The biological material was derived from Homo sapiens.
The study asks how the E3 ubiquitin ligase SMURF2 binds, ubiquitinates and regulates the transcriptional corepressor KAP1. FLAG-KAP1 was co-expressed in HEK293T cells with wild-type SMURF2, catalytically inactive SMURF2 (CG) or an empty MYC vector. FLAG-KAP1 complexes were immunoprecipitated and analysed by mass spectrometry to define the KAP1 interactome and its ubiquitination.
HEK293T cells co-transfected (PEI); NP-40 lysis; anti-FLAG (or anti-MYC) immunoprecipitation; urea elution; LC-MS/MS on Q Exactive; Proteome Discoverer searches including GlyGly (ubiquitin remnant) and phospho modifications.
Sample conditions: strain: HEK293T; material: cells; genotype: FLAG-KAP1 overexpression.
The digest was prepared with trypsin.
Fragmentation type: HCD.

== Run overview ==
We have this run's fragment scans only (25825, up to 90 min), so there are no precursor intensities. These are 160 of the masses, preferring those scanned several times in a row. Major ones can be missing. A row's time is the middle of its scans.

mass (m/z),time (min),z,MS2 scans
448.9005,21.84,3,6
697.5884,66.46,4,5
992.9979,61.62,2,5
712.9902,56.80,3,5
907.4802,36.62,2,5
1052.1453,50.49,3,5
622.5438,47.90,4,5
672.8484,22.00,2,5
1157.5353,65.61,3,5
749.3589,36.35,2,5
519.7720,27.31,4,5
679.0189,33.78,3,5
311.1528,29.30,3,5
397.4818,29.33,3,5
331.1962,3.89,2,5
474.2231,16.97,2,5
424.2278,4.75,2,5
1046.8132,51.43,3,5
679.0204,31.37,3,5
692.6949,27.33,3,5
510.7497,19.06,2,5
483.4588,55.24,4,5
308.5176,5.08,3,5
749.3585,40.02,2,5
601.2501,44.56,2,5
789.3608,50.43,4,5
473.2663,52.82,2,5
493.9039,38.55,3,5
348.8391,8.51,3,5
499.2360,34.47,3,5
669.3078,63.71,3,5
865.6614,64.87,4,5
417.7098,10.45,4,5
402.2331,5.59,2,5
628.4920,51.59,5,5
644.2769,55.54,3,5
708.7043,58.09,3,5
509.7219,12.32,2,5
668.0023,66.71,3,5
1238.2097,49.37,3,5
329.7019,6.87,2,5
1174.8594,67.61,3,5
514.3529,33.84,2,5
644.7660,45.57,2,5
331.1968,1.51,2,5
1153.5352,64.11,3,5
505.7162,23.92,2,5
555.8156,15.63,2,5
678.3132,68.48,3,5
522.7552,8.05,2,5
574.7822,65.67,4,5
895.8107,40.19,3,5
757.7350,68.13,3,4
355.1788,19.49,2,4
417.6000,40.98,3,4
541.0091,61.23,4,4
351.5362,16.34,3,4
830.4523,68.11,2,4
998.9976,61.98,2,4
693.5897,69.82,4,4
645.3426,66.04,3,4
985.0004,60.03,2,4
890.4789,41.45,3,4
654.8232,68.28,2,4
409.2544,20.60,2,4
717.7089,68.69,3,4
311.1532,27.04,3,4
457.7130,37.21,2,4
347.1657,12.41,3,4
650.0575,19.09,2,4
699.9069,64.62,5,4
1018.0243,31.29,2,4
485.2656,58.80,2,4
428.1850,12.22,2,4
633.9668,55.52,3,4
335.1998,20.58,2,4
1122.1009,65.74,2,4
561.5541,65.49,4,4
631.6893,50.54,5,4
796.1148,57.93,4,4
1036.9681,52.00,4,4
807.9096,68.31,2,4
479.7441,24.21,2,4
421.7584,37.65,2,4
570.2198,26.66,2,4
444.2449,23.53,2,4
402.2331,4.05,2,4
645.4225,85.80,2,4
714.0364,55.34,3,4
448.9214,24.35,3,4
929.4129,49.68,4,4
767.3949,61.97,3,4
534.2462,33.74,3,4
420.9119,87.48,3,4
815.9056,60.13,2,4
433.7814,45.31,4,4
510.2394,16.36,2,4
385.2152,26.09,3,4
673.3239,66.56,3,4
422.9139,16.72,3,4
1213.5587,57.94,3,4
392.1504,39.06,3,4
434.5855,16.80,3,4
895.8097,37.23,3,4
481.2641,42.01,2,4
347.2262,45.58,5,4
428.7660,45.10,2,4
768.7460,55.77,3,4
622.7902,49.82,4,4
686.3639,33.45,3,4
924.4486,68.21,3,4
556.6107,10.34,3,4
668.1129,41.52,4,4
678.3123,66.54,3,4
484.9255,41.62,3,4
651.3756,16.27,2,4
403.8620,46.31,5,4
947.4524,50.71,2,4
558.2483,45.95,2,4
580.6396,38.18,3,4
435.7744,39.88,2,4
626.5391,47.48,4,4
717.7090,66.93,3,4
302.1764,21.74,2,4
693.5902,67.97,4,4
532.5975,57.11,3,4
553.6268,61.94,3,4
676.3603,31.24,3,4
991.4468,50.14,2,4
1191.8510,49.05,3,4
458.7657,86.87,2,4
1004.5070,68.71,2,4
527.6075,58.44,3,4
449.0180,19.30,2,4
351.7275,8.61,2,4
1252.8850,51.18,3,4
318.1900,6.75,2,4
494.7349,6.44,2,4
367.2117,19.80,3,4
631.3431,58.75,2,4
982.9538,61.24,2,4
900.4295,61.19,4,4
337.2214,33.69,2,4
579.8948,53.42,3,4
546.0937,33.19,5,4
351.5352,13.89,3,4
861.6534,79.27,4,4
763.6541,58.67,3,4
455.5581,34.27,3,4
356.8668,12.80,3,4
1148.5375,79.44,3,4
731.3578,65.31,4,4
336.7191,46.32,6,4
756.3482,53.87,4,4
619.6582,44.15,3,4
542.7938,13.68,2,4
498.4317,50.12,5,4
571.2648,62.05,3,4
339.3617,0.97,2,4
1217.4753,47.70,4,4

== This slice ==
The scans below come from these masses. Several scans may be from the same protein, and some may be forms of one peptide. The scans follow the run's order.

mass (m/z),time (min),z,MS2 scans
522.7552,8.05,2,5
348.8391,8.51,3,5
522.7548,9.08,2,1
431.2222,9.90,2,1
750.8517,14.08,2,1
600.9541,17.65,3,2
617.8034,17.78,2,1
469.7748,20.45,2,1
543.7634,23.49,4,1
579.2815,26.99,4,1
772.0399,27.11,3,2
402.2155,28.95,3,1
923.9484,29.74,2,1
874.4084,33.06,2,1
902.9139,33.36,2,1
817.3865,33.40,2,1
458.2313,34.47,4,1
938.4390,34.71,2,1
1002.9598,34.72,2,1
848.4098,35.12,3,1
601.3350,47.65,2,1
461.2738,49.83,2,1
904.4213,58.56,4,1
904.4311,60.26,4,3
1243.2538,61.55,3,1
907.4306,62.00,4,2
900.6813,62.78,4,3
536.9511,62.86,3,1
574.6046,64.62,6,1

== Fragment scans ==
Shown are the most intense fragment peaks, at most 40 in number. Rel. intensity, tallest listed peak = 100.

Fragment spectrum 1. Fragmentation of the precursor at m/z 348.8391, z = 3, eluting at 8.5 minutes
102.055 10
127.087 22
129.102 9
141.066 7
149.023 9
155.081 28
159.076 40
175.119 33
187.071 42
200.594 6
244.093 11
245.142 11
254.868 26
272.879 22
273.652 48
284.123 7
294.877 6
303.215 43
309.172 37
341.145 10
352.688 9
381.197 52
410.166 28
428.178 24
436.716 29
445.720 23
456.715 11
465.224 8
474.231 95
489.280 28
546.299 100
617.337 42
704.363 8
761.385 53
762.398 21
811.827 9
Matches: {"PGEGSAGGEKR": "very high"}
Source protein: Transcription intermediary factor 1-beta (TRIM28, Q13263)
Annotated peaks:
imm E 102.055
a2 127.087
internal-SA-H2O 141.066
b2 155.081
internal-SA 159.076
y1 175.119
internal-GE 187.071
internal-GEG 244.093
y4 2+ 245.142
y5 2+ 273.652
b3 284.123
y2 303.215
y6 2+ 309.172
b4 341.145
y7 2+ 352.688
y8 2+ 381.197
b5-H2O 410.166
b5 428.178
y9-H2O 2+ 436.716
y9 2+ 445.720
y10-H2O 2+ 465.224
y10 2+ 474.231
y4 489.280
y5 546.299
y6 617.337
y7 704.363
y8 761.385

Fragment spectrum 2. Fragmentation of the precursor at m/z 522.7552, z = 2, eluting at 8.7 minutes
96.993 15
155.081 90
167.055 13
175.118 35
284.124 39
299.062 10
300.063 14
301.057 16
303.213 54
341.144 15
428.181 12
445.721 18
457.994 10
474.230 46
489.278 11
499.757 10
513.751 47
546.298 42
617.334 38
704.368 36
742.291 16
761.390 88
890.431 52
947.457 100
Same neutral mass as scan 1, in a different charge state and at about the same time. Shared peaks include scan 1's y2, y4, y5, y6, y7, y8, y9 2+ and y10 2+.
Matches: {"PGEGSAGGEKR": "very high"}
Source protein: Transcription intermediary factor 1-beta (TRIM28, Q13263)
Annotated peaks:
b2 155.081
y1 175.118
b3 284.124
y2 303.213
b4 341.144
b5 428.181
y9 2+ 445.721
y10 2+ 474.230
y4 489.278
parent-H2O 2+ 513.751
y5 546.298
y6 617.334
y7 704.368
b9 742.291
y8 761.390
y9 890.431
y10 947.457

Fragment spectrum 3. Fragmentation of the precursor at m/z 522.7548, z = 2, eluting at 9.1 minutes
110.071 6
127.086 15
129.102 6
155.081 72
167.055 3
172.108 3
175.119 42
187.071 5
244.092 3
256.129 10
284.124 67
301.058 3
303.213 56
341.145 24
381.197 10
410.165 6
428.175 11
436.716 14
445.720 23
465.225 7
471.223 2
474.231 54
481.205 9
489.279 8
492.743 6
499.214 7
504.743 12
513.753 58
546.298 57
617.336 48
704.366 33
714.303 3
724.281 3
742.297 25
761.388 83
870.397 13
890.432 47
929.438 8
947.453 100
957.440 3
The same neutral mass as scan 1, in a different charge state. The peaks in common include that scan's y4, y5, y6, y7, y8, y8 2+, y9 2+ and y10 2+.
Matches: {"PGEGSAGGEKR": "very high"}
Source protein: Transcription intermediary factor 1-beta (TRIM28, Q13263)
Annotated peaks:
a2 127.086
b2 155.081
y1 175.119
internal-GE 187.071
internal-GEG 244.092
a3 256.129
b3 284.124
y2 303.213
b4 341.145
y8 2+ 381.197
b5-H2O 410.165
b5 428.175
y9-H2O 2+ 436.716
y9 2+ 445.720
y10-H2O 2+ 465.225
y10 2+ 474.231
b6-H2O 481.205
y4 489.279
b6 499.214
parent-H2O 2+ 513.753
y5 546.298
y6 617.336
y7 704.366
a9 714.303
b9 742.297
y8 761.388
b10 870.397
y9 890.432
y10-H2O 929.438
y10 947.453

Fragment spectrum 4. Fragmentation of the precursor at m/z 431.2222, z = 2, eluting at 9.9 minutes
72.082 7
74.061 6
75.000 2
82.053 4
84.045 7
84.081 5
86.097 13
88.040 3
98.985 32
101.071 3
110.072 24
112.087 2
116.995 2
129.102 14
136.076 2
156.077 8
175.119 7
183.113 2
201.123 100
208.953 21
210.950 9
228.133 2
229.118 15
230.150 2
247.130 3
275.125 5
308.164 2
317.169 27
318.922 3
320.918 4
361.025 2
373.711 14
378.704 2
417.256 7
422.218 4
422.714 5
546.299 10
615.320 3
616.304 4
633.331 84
Matches: {"DISENKR": "high"}
Source protein: Heat shock cognate 71 kDa protein (HSPA8, P11142) (or a close relative)
Annotated peaks:
imm E-H2O 84.045
imm K-NH3 84.081
imm L/I 86.097
a1 88.040
imm R-NH3 112.087
y1 175.119
a2 201.123
b2 229.118
y5-H2O 2+ 308.164
y5 2+ 317.169
y6 2+ 373.711
y3 417.256
parent-H2O 2+ 422.218
parent-NH3 2+ 422.714
y4 546.299
y5-H2O 615.320
y5-NH3 616.304
y5 633.331

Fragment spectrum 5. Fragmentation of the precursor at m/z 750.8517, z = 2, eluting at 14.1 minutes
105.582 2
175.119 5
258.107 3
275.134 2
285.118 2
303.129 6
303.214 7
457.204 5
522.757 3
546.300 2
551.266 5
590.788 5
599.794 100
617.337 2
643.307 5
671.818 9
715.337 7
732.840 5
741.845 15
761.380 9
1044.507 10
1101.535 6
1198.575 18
Against scan 2, the neutral mass is about 456.19 Da heavier. Recurring here: scan 2's y1, y2, y5 and y6.
Matches: {"ASGSPGPGEGSAGGEKR": "very high"}
Source protein: Transcription intermediary factor 1-beta (TRIM28, Q13263)
Annotated peaks:
y1 175.119
a4 275.134
b4-H2O 285.118
b4 303.129
y2 303.214
b6 457.204
y11 2+ 522.757
y5 546.300
y12 2+ 551.266
y13-H2O 2+ 590.788
y13 2+ 599.794
y6 617.337
y14 2+ 643.307
y15 2+ 671.818
y16 2+ 715.337
parent-H2O 2+ 741.845
y11 1044.507
y12 1101.535
y13 1198.575

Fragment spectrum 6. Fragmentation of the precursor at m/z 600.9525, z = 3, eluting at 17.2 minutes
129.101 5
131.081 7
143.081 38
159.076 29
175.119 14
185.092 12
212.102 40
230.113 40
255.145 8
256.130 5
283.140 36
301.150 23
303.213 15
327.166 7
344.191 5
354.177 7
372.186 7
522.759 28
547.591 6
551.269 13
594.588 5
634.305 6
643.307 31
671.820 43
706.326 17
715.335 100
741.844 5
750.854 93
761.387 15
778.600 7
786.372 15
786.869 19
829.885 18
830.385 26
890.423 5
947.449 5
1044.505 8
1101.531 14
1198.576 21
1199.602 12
Relative to scan 5, the neutral mass is about 300.15 Da heavier. Shared peaks include that scan's y11, y11 2+, y12, y12 2+, y13, y14 2+, y15 2+ and y16 2+.
Matches: {"AASAASGSPGPGEGSAGGEKR": "very high"}
Source protein: Transcription intermediary factor 1-beta (TRIM28, Q13263)
Annotated peaks:
internal-AS-CO 131.081
b2 143.081
internal-AS 159.076
y1 175.119
internal-SP 185.092
b3-H2O 212.102
b3 230.113
b4-H2O 283.140
b4 301.150
y2 303.213
a5 344.191
b5-H2O 354.177
b5 372.186
y11 2+ 522.759
y12 2+ 551.269
y14-H2O 2+ 634.305
y14 2+ 643.307
y15 2+ 671.820
y16-H2O 2+ 706.326
y16 2+ 715.335
y17-H2O 2+ 741.844
y17 2+ 750.854
y8 761.387
y18 2+ 786.372
y18 2+ iso1 786.869
y19 2+ 829.885
y19 2+ iso1 830.385
y9 890.423
y10 947.449
y11 1044.505
y12 1101.531
y13 1198.576

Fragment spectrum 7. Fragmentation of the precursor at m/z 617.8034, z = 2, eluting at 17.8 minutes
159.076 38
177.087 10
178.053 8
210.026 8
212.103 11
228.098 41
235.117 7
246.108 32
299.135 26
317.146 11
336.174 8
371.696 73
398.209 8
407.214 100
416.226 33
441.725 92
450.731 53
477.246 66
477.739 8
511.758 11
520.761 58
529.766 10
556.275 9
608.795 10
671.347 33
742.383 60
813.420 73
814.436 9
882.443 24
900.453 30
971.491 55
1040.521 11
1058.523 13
Matches: {"RSTAPSAAASASAS": "very high"}
Source protein: Transcription intermediary factor 1-beta (TRIM28, Q13263)
Annotated peaks:
y2-H2O 159.076
y2 177.087
y3-H2O 246.108
y4-H2O 317.146
b7 2+ 336.174
b8 2+ 371.696
b9 2+ 407.214
b4 416.226
b10-H2O 2+ 441.725
b10 2+ 450.731
b11-H2O 2+ 477.246
b11-NH3 2+ 477.739
b12-H2O 2+ 520.761
b12 2+ 529.766
b13-H2O 2+ 556.275
parent-H2O 2+ 608.795
b7 671.347
b8 742.383
b9 813.420
b10-H2O 882.443
b10 900.453
b11 971.491
b12-H2O 1040.521
b12 1058.523

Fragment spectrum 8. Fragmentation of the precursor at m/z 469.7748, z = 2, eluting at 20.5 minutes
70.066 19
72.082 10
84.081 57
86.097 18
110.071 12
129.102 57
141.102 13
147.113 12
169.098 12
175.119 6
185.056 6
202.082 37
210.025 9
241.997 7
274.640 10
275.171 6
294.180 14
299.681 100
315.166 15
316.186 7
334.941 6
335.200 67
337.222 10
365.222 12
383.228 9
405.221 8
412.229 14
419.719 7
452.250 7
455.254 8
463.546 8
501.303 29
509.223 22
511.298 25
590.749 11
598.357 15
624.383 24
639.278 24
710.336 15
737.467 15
Matches: {"SNLIVHQK": "very high"}
Source protein: Zinc finger protein 684 (ZNF684, Q5T5D7) (or a close relative)
Annotated peaks:
imm V 72.082
imm K-NH3 84.081
imm L/I 86.097
imm H 110.071
y1-H2O 129.102
y1 147.113
b2-NH3 185.056
b2 202.082
y2 275.171
b3 315.166
y3 412.229
y4 511.298
y5 624.383
y6 737.467

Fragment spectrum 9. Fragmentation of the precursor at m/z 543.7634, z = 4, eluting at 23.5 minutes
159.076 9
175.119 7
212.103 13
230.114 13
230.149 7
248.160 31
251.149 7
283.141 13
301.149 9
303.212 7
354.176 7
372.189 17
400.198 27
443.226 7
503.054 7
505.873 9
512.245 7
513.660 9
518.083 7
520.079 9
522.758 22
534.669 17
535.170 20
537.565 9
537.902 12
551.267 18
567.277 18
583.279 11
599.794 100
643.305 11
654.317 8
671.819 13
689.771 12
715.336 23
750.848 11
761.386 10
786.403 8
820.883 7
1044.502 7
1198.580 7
Against scan 6, the neutral mass is about 371.19 Da heavier. Recurring here: that scan's y11, y11 2+, y12 2+, y13, y14 2+, y15 2+, y16 2+ and y17 2+.
Matches: {"AASAAAASAASGSPGPGEGSAGGEKR": "very high"}
Source protein: Transcription intermediary factor 1-beta (TRIM28, Q13263)
Annotated peaks:
internal-AS 159.076
y1 175.119
b3-H2O 212.103
b3 230.114
b4-H2O 283.141
b4 301.149
y2 303.212
b5-H2O 354.176
b5 372.189
y13 3+ 400.198
b6 443.226
y11 2+ 522.758
y12 2+ 551.267
b8-H2O 583.279
y13 2+ 599.794
y14 2+ 643.305
b9-H2O 654.317
y15 2+ 671.819
y16 2+ 715.336
y17 2+ 750.848
y8 761.386
y19-H2O 2+ 820.883
y11 1044.502
y13 1198.580

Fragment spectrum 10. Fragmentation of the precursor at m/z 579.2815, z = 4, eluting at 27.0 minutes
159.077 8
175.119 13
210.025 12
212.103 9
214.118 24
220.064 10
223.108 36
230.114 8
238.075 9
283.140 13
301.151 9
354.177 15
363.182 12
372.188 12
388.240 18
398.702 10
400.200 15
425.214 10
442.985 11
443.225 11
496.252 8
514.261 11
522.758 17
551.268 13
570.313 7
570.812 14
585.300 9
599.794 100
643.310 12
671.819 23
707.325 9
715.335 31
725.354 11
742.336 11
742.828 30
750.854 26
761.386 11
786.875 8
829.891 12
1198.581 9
Against scan 9, this peptide measures about 142.07 Da heavier. Recurring here: scan 9's y12 2+, y13, y13 2+, y13 3+, y14 2+, y15 2+, y16 2+ and y17 2+. Shifted by that mass: scan 9's b3 to 372.188 (b5 here), b4 to 443.225 (b6 here), b5 to 514.261 (b7 here), b6 to 585.300 (b8 here).
Matches: {"AAAASAAAASAASGSPGPGEGSAGGEKR": "very high"}
Source protein: Transcription intermediary factor 1-beta (TRIM28, Q13263)
Annotated peaks:
internal-AS 159.077
y1 175.119
internal-GPG 212.103
b3 214.118
internal-AAS 230.114
internal-AAAS 301.151
b5-H2O 354.177
b5 372.188
y13 3+ 400.200
b6-H2O 425.214
b6 443.225
b7-H2O 496.252
b7 514.261
y11 2+ 522.758
y12 2+ 551.268
b8 585.300
y13 2+ 599.794
y14 2+ 643.310
y15 2+ 671.819
y16 2+ 715.335
b10-H2O 725.354
y17-NH3 2+ 742.336
y17 2+ 750.854
y8 761.386
y19 2+ 829.891
y13 1198.581

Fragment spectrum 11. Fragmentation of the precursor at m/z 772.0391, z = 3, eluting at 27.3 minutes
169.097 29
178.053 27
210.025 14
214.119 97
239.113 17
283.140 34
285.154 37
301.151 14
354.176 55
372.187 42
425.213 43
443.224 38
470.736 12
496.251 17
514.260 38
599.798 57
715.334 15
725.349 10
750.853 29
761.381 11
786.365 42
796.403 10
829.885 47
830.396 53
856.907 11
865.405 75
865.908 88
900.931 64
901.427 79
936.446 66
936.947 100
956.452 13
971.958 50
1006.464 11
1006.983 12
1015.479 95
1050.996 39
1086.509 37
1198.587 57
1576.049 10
The same neutral mass as scan 10, at another charge and at about the same time. Shared peaks include scan 10's b6, b7, y8, y13, y13 2+, y16 2+, y17 2+ and y19 2+.
Matches: {"AAAASAAAASAASGSPGPGEGSAGGEKR": "high"}
Source protein: Transcription intermediary factor 1-beta (TRIM28, Q13263)
Annotated peaks:
b3 214.119
b4 285.154
internal-AAAS 301.151
b5-H2O 354.176
b5 372.187
b6-H2O 425.213
b6 443.224
b7-H2O 496.251
b7 514.260
y13 2+ 599.798
y16 2+ 715.334
b10-H2O 725.349
y17 2+ 750.853
y8 761.381
y18 2+ 786.365
b11-H2O 796.403
y19 2+ 829.885
y20-NH3 2+ 856.907
y20 2+ 865.405
y20 2+ iso1 865.908
y21 2+ 900.931
y21 2+ iso1 901.427
y22 2+ 936.446
y22 2+ iso1 936.947
y23 2+ 971.958
y24-H2O 2+ 1006.464
y24 2+ 1015.479
y25 2+ 1050.996
y26 2+ 1086.509
y13 1198.587

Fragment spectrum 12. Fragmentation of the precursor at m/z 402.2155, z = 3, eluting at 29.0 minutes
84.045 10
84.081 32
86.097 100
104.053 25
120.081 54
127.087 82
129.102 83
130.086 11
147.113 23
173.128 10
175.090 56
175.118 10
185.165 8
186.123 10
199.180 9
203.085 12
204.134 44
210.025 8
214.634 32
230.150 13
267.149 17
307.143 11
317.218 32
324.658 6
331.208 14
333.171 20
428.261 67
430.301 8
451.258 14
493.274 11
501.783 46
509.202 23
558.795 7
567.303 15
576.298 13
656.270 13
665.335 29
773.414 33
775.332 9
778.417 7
Matches: {"AMTKDNNLLGK": "very high"}
Source protein: Heat shock cognate 71 kDa protein (HSPA8, P11142) (or a close relative)
Annotated peaks:
imm K-NH3 84.081
imm L/I 86.097
imm M 104.053
y1-H2O 129.102
y1-NH3 130.086
y1 147.113
a2 175.090
b2 203.085
y2 204.134
internal-TK 230.150
y3 317.218
y4 430.301
y8 2+ 451.258
y9-NH3 2+ 493.274
y9 2+ 501.783
y10-NH3 2+ 558.795
y10 2+ 567.303
y7 773.414
b7 775.332
Likely interfering peptide: KGHAVGDIPGVR (3+, m/z 402.56): y1 175.118, b2 186.123, y3 331.208, y4 428.261, b7 665.335, b8 778.417

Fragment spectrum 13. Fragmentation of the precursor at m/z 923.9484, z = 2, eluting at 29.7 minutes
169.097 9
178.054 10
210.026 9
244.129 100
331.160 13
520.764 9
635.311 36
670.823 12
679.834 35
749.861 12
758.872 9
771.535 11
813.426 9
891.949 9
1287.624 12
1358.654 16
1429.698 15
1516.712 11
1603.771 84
Matches: {"RSTAPSAAASASASAAASSPAG": "high"}
Source protein: Transcription intermediary factor 1-beta (TRIM28, Q13263)
Annotated peaks:
internal-AP 169.097
y3 244.129
y4 331.160
b12-H2O 2+ 520.764
b15-H2O 2+ 635.311
b16-H2O 2+ 670.823
b16 2+ 679.834
b18-H2O 2+ 749.861
b18 2+ 758.872
b9 813.426
b15 1287.624
b16 1358.654
b17 1429.698
b18 1516.712
b19 1603.771

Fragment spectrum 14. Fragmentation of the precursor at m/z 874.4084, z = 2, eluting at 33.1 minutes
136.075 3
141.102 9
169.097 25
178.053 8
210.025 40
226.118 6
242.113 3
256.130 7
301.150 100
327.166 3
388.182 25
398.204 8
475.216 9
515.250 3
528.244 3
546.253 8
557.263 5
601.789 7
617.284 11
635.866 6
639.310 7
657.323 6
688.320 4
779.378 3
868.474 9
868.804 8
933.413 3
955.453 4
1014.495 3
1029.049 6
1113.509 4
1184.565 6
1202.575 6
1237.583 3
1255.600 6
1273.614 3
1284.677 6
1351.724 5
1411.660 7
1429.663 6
Matches: {"STAPSAAASASASAAASSPAGG": "high"}
Source protein: Transcription intermediary factor 1-beta (TRIM28, Q13263)
Annotated peaks:
internal-AP-CO 141.102
internal-AP 169.097
internal-PAG 226.118
b3-H2O 242.113
internal-APS 256.130
y4 301.150
internal-APSA 327.166
y5 388.182
internal-PSAAA 398.204
y6 475.216
b6 515.250
y7-H2O 528.244
y7 546.253
y8 617.284
b8-H2O 639.310
b8 657.323
y9 688.320
y12 933.413
b12-H2O 955.453
b14-H2O 1113.509
b15-H2O 1184.565
b15 1202.575
b16-H2O 1255.600
b16 1273.614
b18-H2O 1429.663

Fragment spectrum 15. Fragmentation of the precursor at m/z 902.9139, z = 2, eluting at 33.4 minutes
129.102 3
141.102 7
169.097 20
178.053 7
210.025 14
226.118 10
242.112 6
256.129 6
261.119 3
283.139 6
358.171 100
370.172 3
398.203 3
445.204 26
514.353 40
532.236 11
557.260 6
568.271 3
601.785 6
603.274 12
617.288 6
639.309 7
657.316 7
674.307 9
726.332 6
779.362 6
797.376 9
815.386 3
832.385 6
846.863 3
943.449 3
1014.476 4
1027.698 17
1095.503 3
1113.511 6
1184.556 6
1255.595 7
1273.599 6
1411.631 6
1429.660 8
Compared with scan 14, this peptide measures about 57.01 Da heavier. Shared peaks include that scan's b8 and b16. Moved by the same mass: that scan's y4 to 358.171 (y5 here), y5 to 445.204 (y6 here), y6 to 532.236 (y7 here), y7 to 603.274 (y8 here), y8 to 674.307 (y9 here).
Matches: {"STAPSAAASASASAAASSPAGGG": "high"}
Source protein: Transcription intermediary factor 1-beta (TRIM28, Q13263)
Annotated peaks:
internal-AP-CO 141.102
internal-AP 169.097
internal-PAG 226.118
b3-H2O 242.112
internal-APS 256.129
y4 261.119
internal-PAGG 283.139
y5 358.171
internal-PSAAA 398.203
y6 445.204
y7 532.236
b7-H2O 568.271
y8 603.274
b8-H2O 639.309
b8 657.316
y9 674.307
b9-H2O 726.332
b10-H2O 797.376
b10 815.386
y11 832.385
b14-H2O 1113.511
b15-H2O 1184.556
b16-H2O 1255.595
b16 1273.599
b18-H2O 1429.660

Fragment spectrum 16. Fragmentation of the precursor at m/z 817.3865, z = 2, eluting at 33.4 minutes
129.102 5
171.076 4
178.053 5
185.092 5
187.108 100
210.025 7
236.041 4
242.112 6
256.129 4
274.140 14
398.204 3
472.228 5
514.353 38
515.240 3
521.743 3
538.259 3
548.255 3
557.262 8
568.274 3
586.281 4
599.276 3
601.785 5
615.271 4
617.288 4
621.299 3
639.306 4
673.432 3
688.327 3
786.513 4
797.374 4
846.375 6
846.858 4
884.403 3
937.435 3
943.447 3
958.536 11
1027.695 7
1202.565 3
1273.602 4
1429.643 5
Relative to scan 14, the neutral mass is about 114.04 Da lighter. Recurring here: scan 14's b6, b15 and b16. Shifted by that mass: that scan's y4 to 187.108 (y2 here), y5 to 274.140 (y3 here).
Matches: {"STAPSAAASASASAAASSPA": "high"}
Source protein: Transcription intermediary factor 1-beta (TRIM28, Q13263)
Annotated peaks:
b2-H2O 171.076
internal-PS 185.092
y2 187.108
b3-H2O 242.112
y3-H2O 256.129
y3 274.140
internal-PSAAA 398.204
b6 515.240
b7-H2O 568.274
b7 586.281
b8-H2O 639.306
b10-H2O 797.374
b11-H2O 884.403
b15 1202.565
b16 1273.602
b18-H2O 1429.643

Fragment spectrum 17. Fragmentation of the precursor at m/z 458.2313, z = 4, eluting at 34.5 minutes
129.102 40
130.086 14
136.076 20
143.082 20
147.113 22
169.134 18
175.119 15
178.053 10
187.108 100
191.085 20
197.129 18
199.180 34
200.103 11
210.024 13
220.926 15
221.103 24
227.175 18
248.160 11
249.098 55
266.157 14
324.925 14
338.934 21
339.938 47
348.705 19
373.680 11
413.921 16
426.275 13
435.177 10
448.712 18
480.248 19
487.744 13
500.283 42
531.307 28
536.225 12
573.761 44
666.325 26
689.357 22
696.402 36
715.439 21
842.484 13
Matches: unassigned

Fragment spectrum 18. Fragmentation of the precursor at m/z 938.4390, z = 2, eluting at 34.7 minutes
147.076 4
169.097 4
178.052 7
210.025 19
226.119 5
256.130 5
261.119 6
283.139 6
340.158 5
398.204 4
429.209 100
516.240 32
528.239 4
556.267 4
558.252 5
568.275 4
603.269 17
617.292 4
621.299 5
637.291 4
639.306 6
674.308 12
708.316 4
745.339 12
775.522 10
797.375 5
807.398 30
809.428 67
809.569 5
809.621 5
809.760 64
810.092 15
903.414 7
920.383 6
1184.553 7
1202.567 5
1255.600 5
Compared with scan 14, this peptide measures about 128.06 Da heavier. Shared peaks include scan 14's b15. Moved by the same mass: that scan's y4 to 429.209 (y6 here), y5 to 516.240 (y7 here), y6 to 603.269 (y8 here), y7 to 674.308 (y9 here), y8 to 745.339 (y10 here).
Matches: {"STAPSAAASASASAAASSPAGGGA": "high"}
Source protein: Transcription intermediary factor 1-beta (TRIM28, Q13263)
Annotated peaks:
y2 147.076
internal-AP 169.097
internal-PAG 226.119
internal-APS 256.130
y4 261.119
internal-PAGG 283.139
internal-PAGGG 340.158
internal-PSAAA 398.204
y6 429.209
y7 516.240
b7-H2O 568.275
y8 603.269
b8-H2O 639.306
y9 674.308
y10 745.339
b10-H2O 797.375
y12 903.414
b15-H2O 1184.553
b15 1202.567
b16-H2O 1255.600

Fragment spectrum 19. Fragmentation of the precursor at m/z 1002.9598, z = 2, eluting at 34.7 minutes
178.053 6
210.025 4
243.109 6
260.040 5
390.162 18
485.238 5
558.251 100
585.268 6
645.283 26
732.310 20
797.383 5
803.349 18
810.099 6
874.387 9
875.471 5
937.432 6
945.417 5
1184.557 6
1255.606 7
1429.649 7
Compared with scan 18, the neutral mass is about 129.04 Da heavier. Shifted by that mass: that scan's y4 to 390.162 (y5 here), y6 to 558.251 (y7 here), y7 to 645.283 (y8 here), y8 to 732.310 (y9 here), y9 to 803.349 (y10 here).
Matches: {"STAPSAAASASASAAASSPAGGGAE": "high"}
Source protein: Transcription intermediary factor 1-beta (TRIM28, Q13263)
Annotated peaks:
internal-AGGG 243.109
y5 390.162
internal-PSAAAS 485.238
y7 558.251
y8 645.283
y9 732.310
b10-H2O 797.383
y10 803.349
y11 874.387
y12 945.417
b15-H2O 1184.557
b18-H2O 1429.649

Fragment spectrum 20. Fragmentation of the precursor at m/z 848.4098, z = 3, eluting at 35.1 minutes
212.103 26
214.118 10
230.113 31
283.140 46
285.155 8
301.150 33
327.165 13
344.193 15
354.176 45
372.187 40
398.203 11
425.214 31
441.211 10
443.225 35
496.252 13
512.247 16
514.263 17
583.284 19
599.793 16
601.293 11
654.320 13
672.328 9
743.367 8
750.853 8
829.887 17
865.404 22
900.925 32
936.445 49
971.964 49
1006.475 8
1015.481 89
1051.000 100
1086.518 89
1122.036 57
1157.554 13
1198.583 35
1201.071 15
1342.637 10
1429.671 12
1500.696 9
Against scan 10, this peptide measures about 229.11 Da heavier. The peaks in common include scan 10's y13, y13 2+, y17 2+ and y19 2+. Moved by the same mass: that scan's b3 to 443.225 (b6 here), b5 to 601.293 (b8 here), b6 to 672.328 (b9 here), b7 to 743.367 (b10 here).
Matches: {"AASAAAASAAAASAASGSPGPGEGSAGGEKR": "very high"}
Source protein: Transcription intermediary factor 1-beta (TRIM28, Q13263)
Annotated peaks:
b3-H2O 212.103
internal-AAA 214.118
b3 230.113
b4-H2O 283.140
internal-AAAA 285.155
b4 301.150
a5 344.193
b5-H2O 354.176
b5 372.187
b6-H2O 425.214
b6 443.225
b7-H2O 496.252
b7 514.263
b8-H2O 583.284
y13 2+ 599.793
b8 601.293
b9-H2O 654.320
b9 672.328
b10 743.367
y17 2+ 750.853
y19 2+ 829.887
y20 2+ 865.404
y21 2+ 900.925
y22 2+ 936.445
y23 2+ 971.964
y24-H2O 2+ 1006.475
y24 2+ 1015.481
y25 2+ 1051.000
y26 2+ 1086.518
y27 2+ 1122.036
y28 2+ 1157.554
y13 1198.583
y29 2+ 1201.071
y15 1342.637
y16 1429.671
y17 1500.696

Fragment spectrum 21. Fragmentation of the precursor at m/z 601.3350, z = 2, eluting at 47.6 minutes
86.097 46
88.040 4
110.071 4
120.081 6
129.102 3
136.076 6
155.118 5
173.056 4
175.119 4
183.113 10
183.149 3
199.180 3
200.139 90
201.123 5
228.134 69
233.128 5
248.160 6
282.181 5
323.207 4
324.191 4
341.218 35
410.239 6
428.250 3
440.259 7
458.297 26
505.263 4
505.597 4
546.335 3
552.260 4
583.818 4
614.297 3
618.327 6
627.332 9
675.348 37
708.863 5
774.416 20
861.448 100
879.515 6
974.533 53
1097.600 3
Matches: {"NLISVGC(cam)PITK": "very high"}
Source protein: Zinc finger protein 684 (ZNF684, Q5T5D7)
Annotated peaks:
imm L/I 86.097
y1-H2O 129.102
internal-IS-H2O 183.113
a2 200.139
internal-IS 201.123
b2 228.134
y2 248.160
b3-H2O 323.207
b3-NH3 324.191
b3 341.218
b4-H2O 410.239
b4 428.250
y4 458.297
y5 618.327
y6 675.348
y7 774.416
y8 861.448
y9 974.533

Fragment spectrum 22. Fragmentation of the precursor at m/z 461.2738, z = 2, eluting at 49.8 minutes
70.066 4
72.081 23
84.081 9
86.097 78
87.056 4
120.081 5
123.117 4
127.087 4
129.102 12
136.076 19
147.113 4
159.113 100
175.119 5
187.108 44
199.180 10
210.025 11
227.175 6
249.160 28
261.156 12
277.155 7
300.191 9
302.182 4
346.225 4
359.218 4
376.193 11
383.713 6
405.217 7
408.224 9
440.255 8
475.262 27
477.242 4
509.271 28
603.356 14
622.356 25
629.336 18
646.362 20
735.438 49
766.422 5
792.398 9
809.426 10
Matches: {"SVLLTFNK": "very high"}
Source protein: Zinc finger protein 684 (ZNF684, Q5T5D7)
Annotated peaks:
imm V 72.081
imm K-NH3 84.081
imm L/I 86.097
imm N 87.056
imm F 120.081
y1-H2O 129.102
y1 147.113
a2 159.113
b2 187.108
internal-LL-CO 199.180
internal-LL 227.175
y2 261.156
b3 300.191
y6-H2O 2+ 359.218
y3 408.224
y4 509.271
y5 622.356
y6 735.438

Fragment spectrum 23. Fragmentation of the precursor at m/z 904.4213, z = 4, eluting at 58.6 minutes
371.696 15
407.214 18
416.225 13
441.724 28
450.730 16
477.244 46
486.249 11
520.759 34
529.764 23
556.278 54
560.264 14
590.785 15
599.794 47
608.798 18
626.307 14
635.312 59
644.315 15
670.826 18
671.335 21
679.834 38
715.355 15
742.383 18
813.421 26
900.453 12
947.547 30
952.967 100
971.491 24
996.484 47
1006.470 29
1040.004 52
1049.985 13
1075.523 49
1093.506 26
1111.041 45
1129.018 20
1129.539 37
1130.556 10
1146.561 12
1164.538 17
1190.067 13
Matches: {"RSTAPSAAASASASAAASSPAGGGAEALELLEH(ox)C(cam)GVC(cam)R": "very low", "RSTAPSAAASASASAAASSP(ox)AGGGAEALELLEHC(cam)GVC(cam)R": "very low"}
Same sequence; the site is what is uncertain.
Source protein: Transcription intermediary factor 1-beta (TRIM28, Q13263), if the peptide is right
Annotated peaks for the leading candidate:
b8 2+ 371.696
b9 2+ 407.214
b4 416.225
b10-H2O 2+ 441.724
b10 2+ 450.730
b11-H2O 2+ 477.244
b11 2+ 486.249
b12-H2O 2+ 520.759
b12 2+ 529.764
b13-H2O 2+ 556.278
b14-H2O 2+ 599.794
b14 2+ 608.798
b15-H2O 2+ 635.312
b15 2+ 644.315
b16-H2O 2+ 670.826
b16 2+ 679.834
b17 2+ 715.355
b8 742.383
b9 813.421
b10 900.453
b11 971.491
y19 2+ 1006.470
y20 2+ 1049.985
y21 2+ 1093.506
y22 2+ 1129.018
y23 2+ 1164.538

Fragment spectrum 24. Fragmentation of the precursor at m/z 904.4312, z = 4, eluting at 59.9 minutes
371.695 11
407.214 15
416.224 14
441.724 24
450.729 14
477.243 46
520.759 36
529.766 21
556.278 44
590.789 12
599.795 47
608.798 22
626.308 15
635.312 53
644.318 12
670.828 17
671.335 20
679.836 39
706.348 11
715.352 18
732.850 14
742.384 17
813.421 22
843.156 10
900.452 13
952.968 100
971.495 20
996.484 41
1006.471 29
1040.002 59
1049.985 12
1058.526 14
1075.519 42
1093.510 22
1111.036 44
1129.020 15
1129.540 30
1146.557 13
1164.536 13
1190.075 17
Matches: {"RSTAPSAAASASASAAASSPAGGGAEALELLEH(ox)C(cam)GVC(cam)R": "very low", "RSTAPSAAASASASAAASSP(ox)AGGGAEALELLEHC(cam)GVC(cam)R": "very low"}
Same sequence; the site is what is uncertain.
Source protein: Transcription intermediary factor 1-beta (TRIM28, Q13263), if the peptide is right
Annotated peaks for the leading candidate:
b8 2+ 371.695
b9 2+ 407.214
b4 416.224
b10-H2O 2+ 441.724
b10 2+ 450.729
b11-H2O 2+ 477.243
b12-H2O 2+ 520.759
b12 2+ 529.766
b13-H2O 2+ 556.278
b14-H2O 2+ 599.795
b14 2+ 608.798
b15-H2O 2+ 635.312
b15 2+ 644.318
b16-H2O 2+ 670.828
b16-H2O 2+ iso1 671.335
b16 2+ 679.836
b17-H2O 2+ 706.348
b17 2+ 715.352
b8 742.384
b9 813.421
b10 900.452
b11 971.495
y19 2+ 1006.471
y20 2+ 1049.985
b12 1058.526
y21 2+ 1093.510
y22 2+ 1129.020
y23 2+ 1164.536

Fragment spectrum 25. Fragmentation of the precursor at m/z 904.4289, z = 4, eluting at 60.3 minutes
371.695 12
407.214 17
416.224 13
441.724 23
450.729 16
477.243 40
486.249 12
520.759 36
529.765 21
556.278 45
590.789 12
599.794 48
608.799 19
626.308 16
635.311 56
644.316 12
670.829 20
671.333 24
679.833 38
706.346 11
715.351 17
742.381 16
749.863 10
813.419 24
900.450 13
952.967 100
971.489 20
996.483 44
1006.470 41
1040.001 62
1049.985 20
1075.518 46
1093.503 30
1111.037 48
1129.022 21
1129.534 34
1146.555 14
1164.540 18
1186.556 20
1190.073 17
Matches: {"RSTAPSAAASASASAAASSPAGGGAEALELLEH(ox)C(cam)GVC(cam)R": "very low", "RSTAPSAAASASASAAASSP(ox)AGGGAEALELLEHC(cam)GVC(cam)R": "very low"}
Same sequence; the site is what is uncertain.
Source protein: Transcription intermediary factor 1-beta (TRIM28, Q13263), if the peptide is right
Annotated peaks for the leading candidate:
b8 2+ 371.695
b9 2+ 407.214
b4 416.224
b10-H2O 2+ 441.724
b10 2+ 450.729
b11-H2O 2+ 477.243
b11 2+ 486.249
b12-H2O 2+ 520.759
b12 2+ 529.765
b13-H2O 2+ 556.278
b14-H2O 2+ 599.794
b14 2+ 608.799
b15-H2O 2+ 635.311
b15 2+ 644.316
b16-H2O 2+ 670.829
b16-H2O 2+ iso1 671.333
b16 2+ 679.833
b17-H2O 2+ 706.346
b17 2+ 715.351
b8 742.381
b18-H2O 2+ 749.863
b9 813.419
b10 900.450
b11 971.489
y19 2+ 1006.470
y20 2+ 1049.985
y21 2+ 1093.503
y22 2+ 1129.022
y23 2+ 1164.540

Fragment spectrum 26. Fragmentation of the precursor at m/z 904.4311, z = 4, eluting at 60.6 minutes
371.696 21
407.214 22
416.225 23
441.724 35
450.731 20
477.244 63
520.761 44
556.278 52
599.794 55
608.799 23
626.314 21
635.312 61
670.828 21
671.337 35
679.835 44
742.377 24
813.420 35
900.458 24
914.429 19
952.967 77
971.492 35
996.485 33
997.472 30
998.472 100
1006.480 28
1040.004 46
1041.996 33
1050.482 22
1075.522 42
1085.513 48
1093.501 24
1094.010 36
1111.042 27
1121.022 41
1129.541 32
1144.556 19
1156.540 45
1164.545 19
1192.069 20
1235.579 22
Matches: unassigned

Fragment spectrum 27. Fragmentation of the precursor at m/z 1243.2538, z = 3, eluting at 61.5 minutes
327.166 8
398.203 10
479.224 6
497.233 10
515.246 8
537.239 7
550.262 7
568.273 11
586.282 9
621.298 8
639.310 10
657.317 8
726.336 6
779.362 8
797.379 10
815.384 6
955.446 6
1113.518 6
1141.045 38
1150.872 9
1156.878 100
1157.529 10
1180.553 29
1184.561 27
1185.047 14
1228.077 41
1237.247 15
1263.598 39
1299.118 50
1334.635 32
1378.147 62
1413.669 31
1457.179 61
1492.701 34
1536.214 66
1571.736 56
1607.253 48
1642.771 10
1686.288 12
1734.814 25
Matches: {"STAPSAAASASASAAASSPAGGGAEALELLEHC(cam)GVC(cam)RER": "high"}
Source protein: Transcription intermediary factor 1-beta (TRIM28, Q13263)
Annotated peaks:
internal-APSA 327.166
internal-PSAAA 398.203
b6-H2O 497.233
b6 515.246
y8 2+ 537.239
b7-H2O 568.273
b7 586.282
b8-H2O 639.310
b8 657.317
b9-H2O 726.336
y12 2+ 779.362
b10-H2O 797.379
b10 815.384
b12-H2O 955.446
b14-H2O 1113.518
y21 2+ 1141.045
y36 3+ 1156.878
y37 3+ 1180.553
y22 2+ 1184.561
y23 2+ 1228.077
parent-H2O 3+ 1237.247
y24 2+ 1263.598
y25 2+ 1299.118
y26 2+ 1334.635
y27 2+ 1378.147
y28 2+ 1413.669
y29 2+ 1457.179
y30 2+ 1492.701
y31 2+ 1536.214
y32 2+ 1571.736
y33 2+ 1607.253
y34 2+ 1642.771
y35 2+ 1686.288
y36 2+ 1734.814

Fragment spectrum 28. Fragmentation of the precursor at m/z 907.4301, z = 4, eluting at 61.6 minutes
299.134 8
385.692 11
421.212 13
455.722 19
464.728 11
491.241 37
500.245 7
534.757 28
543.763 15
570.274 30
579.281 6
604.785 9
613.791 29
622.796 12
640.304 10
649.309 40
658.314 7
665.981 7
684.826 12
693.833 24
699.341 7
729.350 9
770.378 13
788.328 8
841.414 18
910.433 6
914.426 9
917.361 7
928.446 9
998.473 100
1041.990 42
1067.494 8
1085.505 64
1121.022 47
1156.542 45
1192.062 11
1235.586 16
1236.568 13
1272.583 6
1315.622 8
Matches: {"RSTAPS(fo)AAASASASAAASSPAGGGAEALELLEHC(cam)GVC(cam)R": "very low", "RS(fo)TAPSAAASASASAAASSPAGGGAEALELLEHC(cam)GVC(cam)R": "very low", "RST(fo)APSAAASASASAAASSPAGGGAEALELLEHC(cam)GVC(cam)R": "very low"}
Same sequence; the site is what is uncertain.
Source protein: Transcription intermediary factor 1-beta (TRIM28, Q13263), if the peptide is right
Annotated peaks for the leading candidate:
b8 2+ 385.692
b9 2+ 421.212
b10-H2O 2+ 455.722
b10 2+ 464.728
y4 491.241
b11 2+ 500.245
b12-H2O 2+ 534.757
b12 2+ 543.763
b13-H2O 2+ 570.274
b13 2+ 579.281
b14-H2O 2+ 613.791
b14 2+ 622.796
b15-H2O 2+ 649.309
b15 2+ 658.314
y19 3+ 665.981
b16-H2O 2+ 684.826
b16 2+ 693.833
b7 699.341
b17 2+ 729.350
b8 770.378
y6 788.328
b9 841.414
b10-H2O 910.433
y17 2+ 914.426
b10 928.446
y19 2+ 998.473
y20 2+ 1041.990
y21 2+ 1085.505
y22 2+ 1121.022
y23 2+ 1156.542
y24 2+ 1192.062
y25 2+ 1235.586
y10 1272.583
b15 1315.622

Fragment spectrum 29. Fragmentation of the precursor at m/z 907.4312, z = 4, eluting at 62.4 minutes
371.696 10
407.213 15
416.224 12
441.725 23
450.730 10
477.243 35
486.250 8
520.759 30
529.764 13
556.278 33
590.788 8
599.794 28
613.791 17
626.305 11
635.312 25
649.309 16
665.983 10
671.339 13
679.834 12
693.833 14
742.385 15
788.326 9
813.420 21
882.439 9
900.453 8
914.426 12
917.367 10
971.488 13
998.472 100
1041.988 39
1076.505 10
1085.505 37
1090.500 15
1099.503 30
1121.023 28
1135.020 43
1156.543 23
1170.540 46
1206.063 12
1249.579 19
Matches: {"RSTAPSAAASASAS(fo)AAASSPAGGGAEALELLEHC(cam)GVC(cam)R": "very low", "RSTAPSAAASASASAAAS(fo)SPAGGGAEALELLEHC(cam)GVC(cam)R": "very low"}
Same sequence; the site is what is uncertain.
Source protein: Transcription intermediary factor 1-beta (TRIM28, Q13263), if the peptide is right
Annotated peaks for the leading candidate:
b8 2+ 371.696
b9 2+ 407.213
b4 416.224
b10-H2O 2+ 441.725
b10 2+ 450.730
b11-H2O 2+ 477.243
b11 2+ 486.250
b12-H2O 2+ 520.759
b12 2+ 529.764
b13-H2O 2+ 556.278
b14-H2O 2+ 613.791
b15-H2O 2+ 649.309
y19 3+ 665.983
b16 2+ 693.833
b8 742.385
y6 788.326
b9 813.420
b10-H2O 882.439
b10 900.453
y17 2+ 914.426
y7 917.367
b11 971.488
y19 2+ 998.472
y20 2+ 1041.988
y21-H2O 2+ 1076.505
y21 2+ 1085.505
y22 2+ 1121.023
y23 2+ 1156.543
y25 2+ 1249.579

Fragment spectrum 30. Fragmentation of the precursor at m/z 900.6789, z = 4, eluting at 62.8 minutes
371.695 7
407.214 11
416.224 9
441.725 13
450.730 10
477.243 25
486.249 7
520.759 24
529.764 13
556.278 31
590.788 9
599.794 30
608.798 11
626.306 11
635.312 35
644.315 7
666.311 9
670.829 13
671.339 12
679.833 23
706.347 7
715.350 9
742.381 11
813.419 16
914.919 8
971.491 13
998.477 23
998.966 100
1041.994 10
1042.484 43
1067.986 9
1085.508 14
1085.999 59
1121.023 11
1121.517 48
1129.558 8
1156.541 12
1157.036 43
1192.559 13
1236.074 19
Matches: no confident match

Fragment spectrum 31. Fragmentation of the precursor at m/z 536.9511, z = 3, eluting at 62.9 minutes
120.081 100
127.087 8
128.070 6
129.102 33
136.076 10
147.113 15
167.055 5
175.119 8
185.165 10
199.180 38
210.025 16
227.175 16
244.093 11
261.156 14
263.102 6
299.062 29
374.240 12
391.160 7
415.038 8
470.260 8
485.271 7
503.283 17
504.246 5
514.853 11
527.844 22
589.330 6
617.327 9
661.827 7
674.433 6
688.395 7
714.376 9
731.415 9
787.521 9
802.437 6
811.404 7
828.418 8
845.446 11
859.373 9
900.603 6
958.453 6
Matches: {"LLQDFFNGK(carb)ELNK": "high"}
Source protein: Heat shock cognate 71 kDa protein (HSPA8, P11142) (or a close relative)
Annotated peaks:
imm F 120.081
y1-H2O 129.102
y1 147.113
a2 199.180
b2 227.175
internal-QD 244.093
y2 261.156
internal-DF 263.102
y3 374.240
internal-QDF 391.160
b4 470.260
y4-H2O 485.271
y4 503.283
internal-LQDF 504.246
a5 589.330
b5 617.327
y6-NH3 714.376
y7-NH3 828.418
y7 845.446

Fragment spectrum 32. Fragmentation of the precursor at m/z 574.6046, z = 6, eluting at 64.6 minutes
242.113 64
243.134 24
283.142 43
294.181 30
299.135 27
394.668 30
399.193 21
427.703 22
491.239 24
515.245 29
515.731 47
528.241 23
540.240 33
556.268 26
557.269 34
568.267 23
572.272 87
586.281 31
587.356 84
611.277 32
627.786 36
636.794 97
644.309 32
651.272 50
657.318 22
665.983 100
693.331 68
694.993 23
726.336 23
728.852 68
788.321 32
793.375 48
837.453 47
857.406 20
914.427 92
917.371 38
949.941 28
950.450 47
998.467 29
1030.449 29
Relative to scan 27, this peptide measures about 285.16 Da lighter. Recurring here: that scan's b6, b7 and b8. Moved by the same mass, divided by the ion's charge: scan 27's y8 2+ to 394.668 (y6 2+ here), y12 2+ to 636.794 (y10 2+ here), y21 2+ to 998.467 (y19 2+ here).
Matches: {"STAPSAAASASASAAASSPAGGGAEALELLEHC(cam)GVC(cam)R": "very high"}
Source protein: Transcription intermediary factor 1-beta (TRIM28, Q13263)
Annotated peaks:
b3-H2O 242.113
internal-LE 243.134
internal-PAGG 283.142
y6 2+ 394.668
y4 491.239
b6 515.245
y8 2+ 515.731
b7-H2O 568.267
y9 2+ 572.272
b7 586.281
y10-H2O 2+ 627.786
y10 2+ 636.794
y5 651.272
b8 657.318
y19 3+ 665.983
y11 2+ 693.331
y20 3+ 694.993
b9-H2O 726.336
y12 2+ 728.852
y6 788.321
y13 2+ 793.375
y15 2+ 857.406
y17 2+ 914.427
y7 917.371
y18 2+ 949.941
y18 2+ iso1 950.450
y19 2+ 998.467
y8 1030.449

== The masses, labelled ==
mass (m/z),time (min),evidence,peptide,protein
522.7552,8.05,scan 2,PGEGSAGGEKR,TRIM28
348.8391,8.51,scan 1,PGEGSAGGEKR,TRIM28
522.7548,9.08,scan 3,PGEGSAGGEKR,TRIM28
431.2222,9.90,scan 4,DISENKR,HSPA8 (or a close relative)
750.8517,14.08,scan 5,ASGSPGPGEGSAGGEKR,TRIM28
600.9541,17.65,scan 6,AASAASGSPGPGEGSAGGEKR,TRIM28
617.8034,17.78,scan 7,RSTAPSAAASASAS,TRIM28
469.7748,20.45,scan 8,SNLIVHQK,ZNF684 (or a close relative)
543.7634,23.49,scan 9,AASAAAASAASGSPGPGEGSAGGEKR,TRIM28
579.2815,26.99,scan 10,AAAASAAAASAASGSPGPGEGSAGGEKR,TRIM28
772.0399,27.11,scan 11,AAAASAAAASAASGSPGPGEGSAGGEKR,TRIM28
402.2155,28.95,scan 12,AMTKDNNLLGK,HSPA8 (or a close relative)
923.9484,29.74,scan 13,RSTAPSAAASASASAAASSPAG,TRIM28
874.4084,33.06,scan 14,STAPSAAASASASAAASSPAGG,TRIM28
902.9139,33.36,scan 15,STAPSAAASASASAAASSPAGGG,TRIM28
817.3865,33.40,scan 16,STAPSAAASASASAAASSPA,TRIM28
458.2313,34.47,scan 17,unknown,-
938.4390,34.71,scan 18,STAPSAAASASASAAASSPAGGGA,TRIM28
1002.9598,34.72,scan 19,STAPSAAASASASAAASSPAGGGAE,TRIM28
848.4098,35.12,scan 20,AASAAAASAAAASAASGSPGPGEGSAGGEKR,TRIM28
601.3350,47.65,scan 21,NLISVGC(cam)PITK,ZNF684
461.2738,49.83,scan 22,SVLLTFNK,ZNF684
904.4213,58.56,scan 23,RSTAPSAAASASASAAASSPAGGGAEALELLEH(ox)C(cam)GVC(cam)R (only a guess),"TRIM28, if the peptide is right"
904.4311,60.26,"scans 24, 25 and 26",RSTAPSAAASASASAAASSPAGGGAEALELLEH(ox)C(cam)GVC(cam)R (only a guess),"TRIM28, if the peptide is right"
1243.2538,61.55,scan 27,STAPSAAASASASAAASSPAGGGAEALELLEHC(cam)GVC(cam)RER,TRIM28
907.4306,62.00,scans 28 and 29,RSTAPSAAASASAS(fo)AAASSPAGGGAEALELLEHC(cam)GVC(cam)R (only a guess),"TRIM28, if the peptide is right"
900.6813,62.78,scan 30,unknown,-
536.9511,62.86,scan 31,LLQDFFNGK(carb)ELNK,HSPA8 (or a close relative)
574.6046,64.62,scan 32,STAPSAAASASASAAASSPAGGGAEALELLEHC(cam)GVC(cam)R,TRIM28

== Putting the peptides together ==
- Scans 1, 2, 3, 5, 6, 7, 9, 10, 11, 13, 14, 15, 16, 18, 19, 20, 27 and 32: 15 peptides of Transcription intermediary factor 1-beta (TRIM28, Q13263). These scans cover residues 2-71 of its 835 residues. Scans 23, 24, 25, 28 and 29 may belong here too.
- Scans 4, 12 and 31: 3 peptides of Heat shock cognate 71 kDa protein (HSPA8, P11142). These scans cover residues 252-258, 349-361 and 448-458 of its 646 residues. Each could also come from a close relative.
- Scans 8, 21 and 22: 3 peptides of Zinc finger protein 684 (ZNF684, Q5T5D7). These scans cover residues 43-53, 102-109 and 368-375 of its 378 residues. 1 of the peptides could also come from a close relative.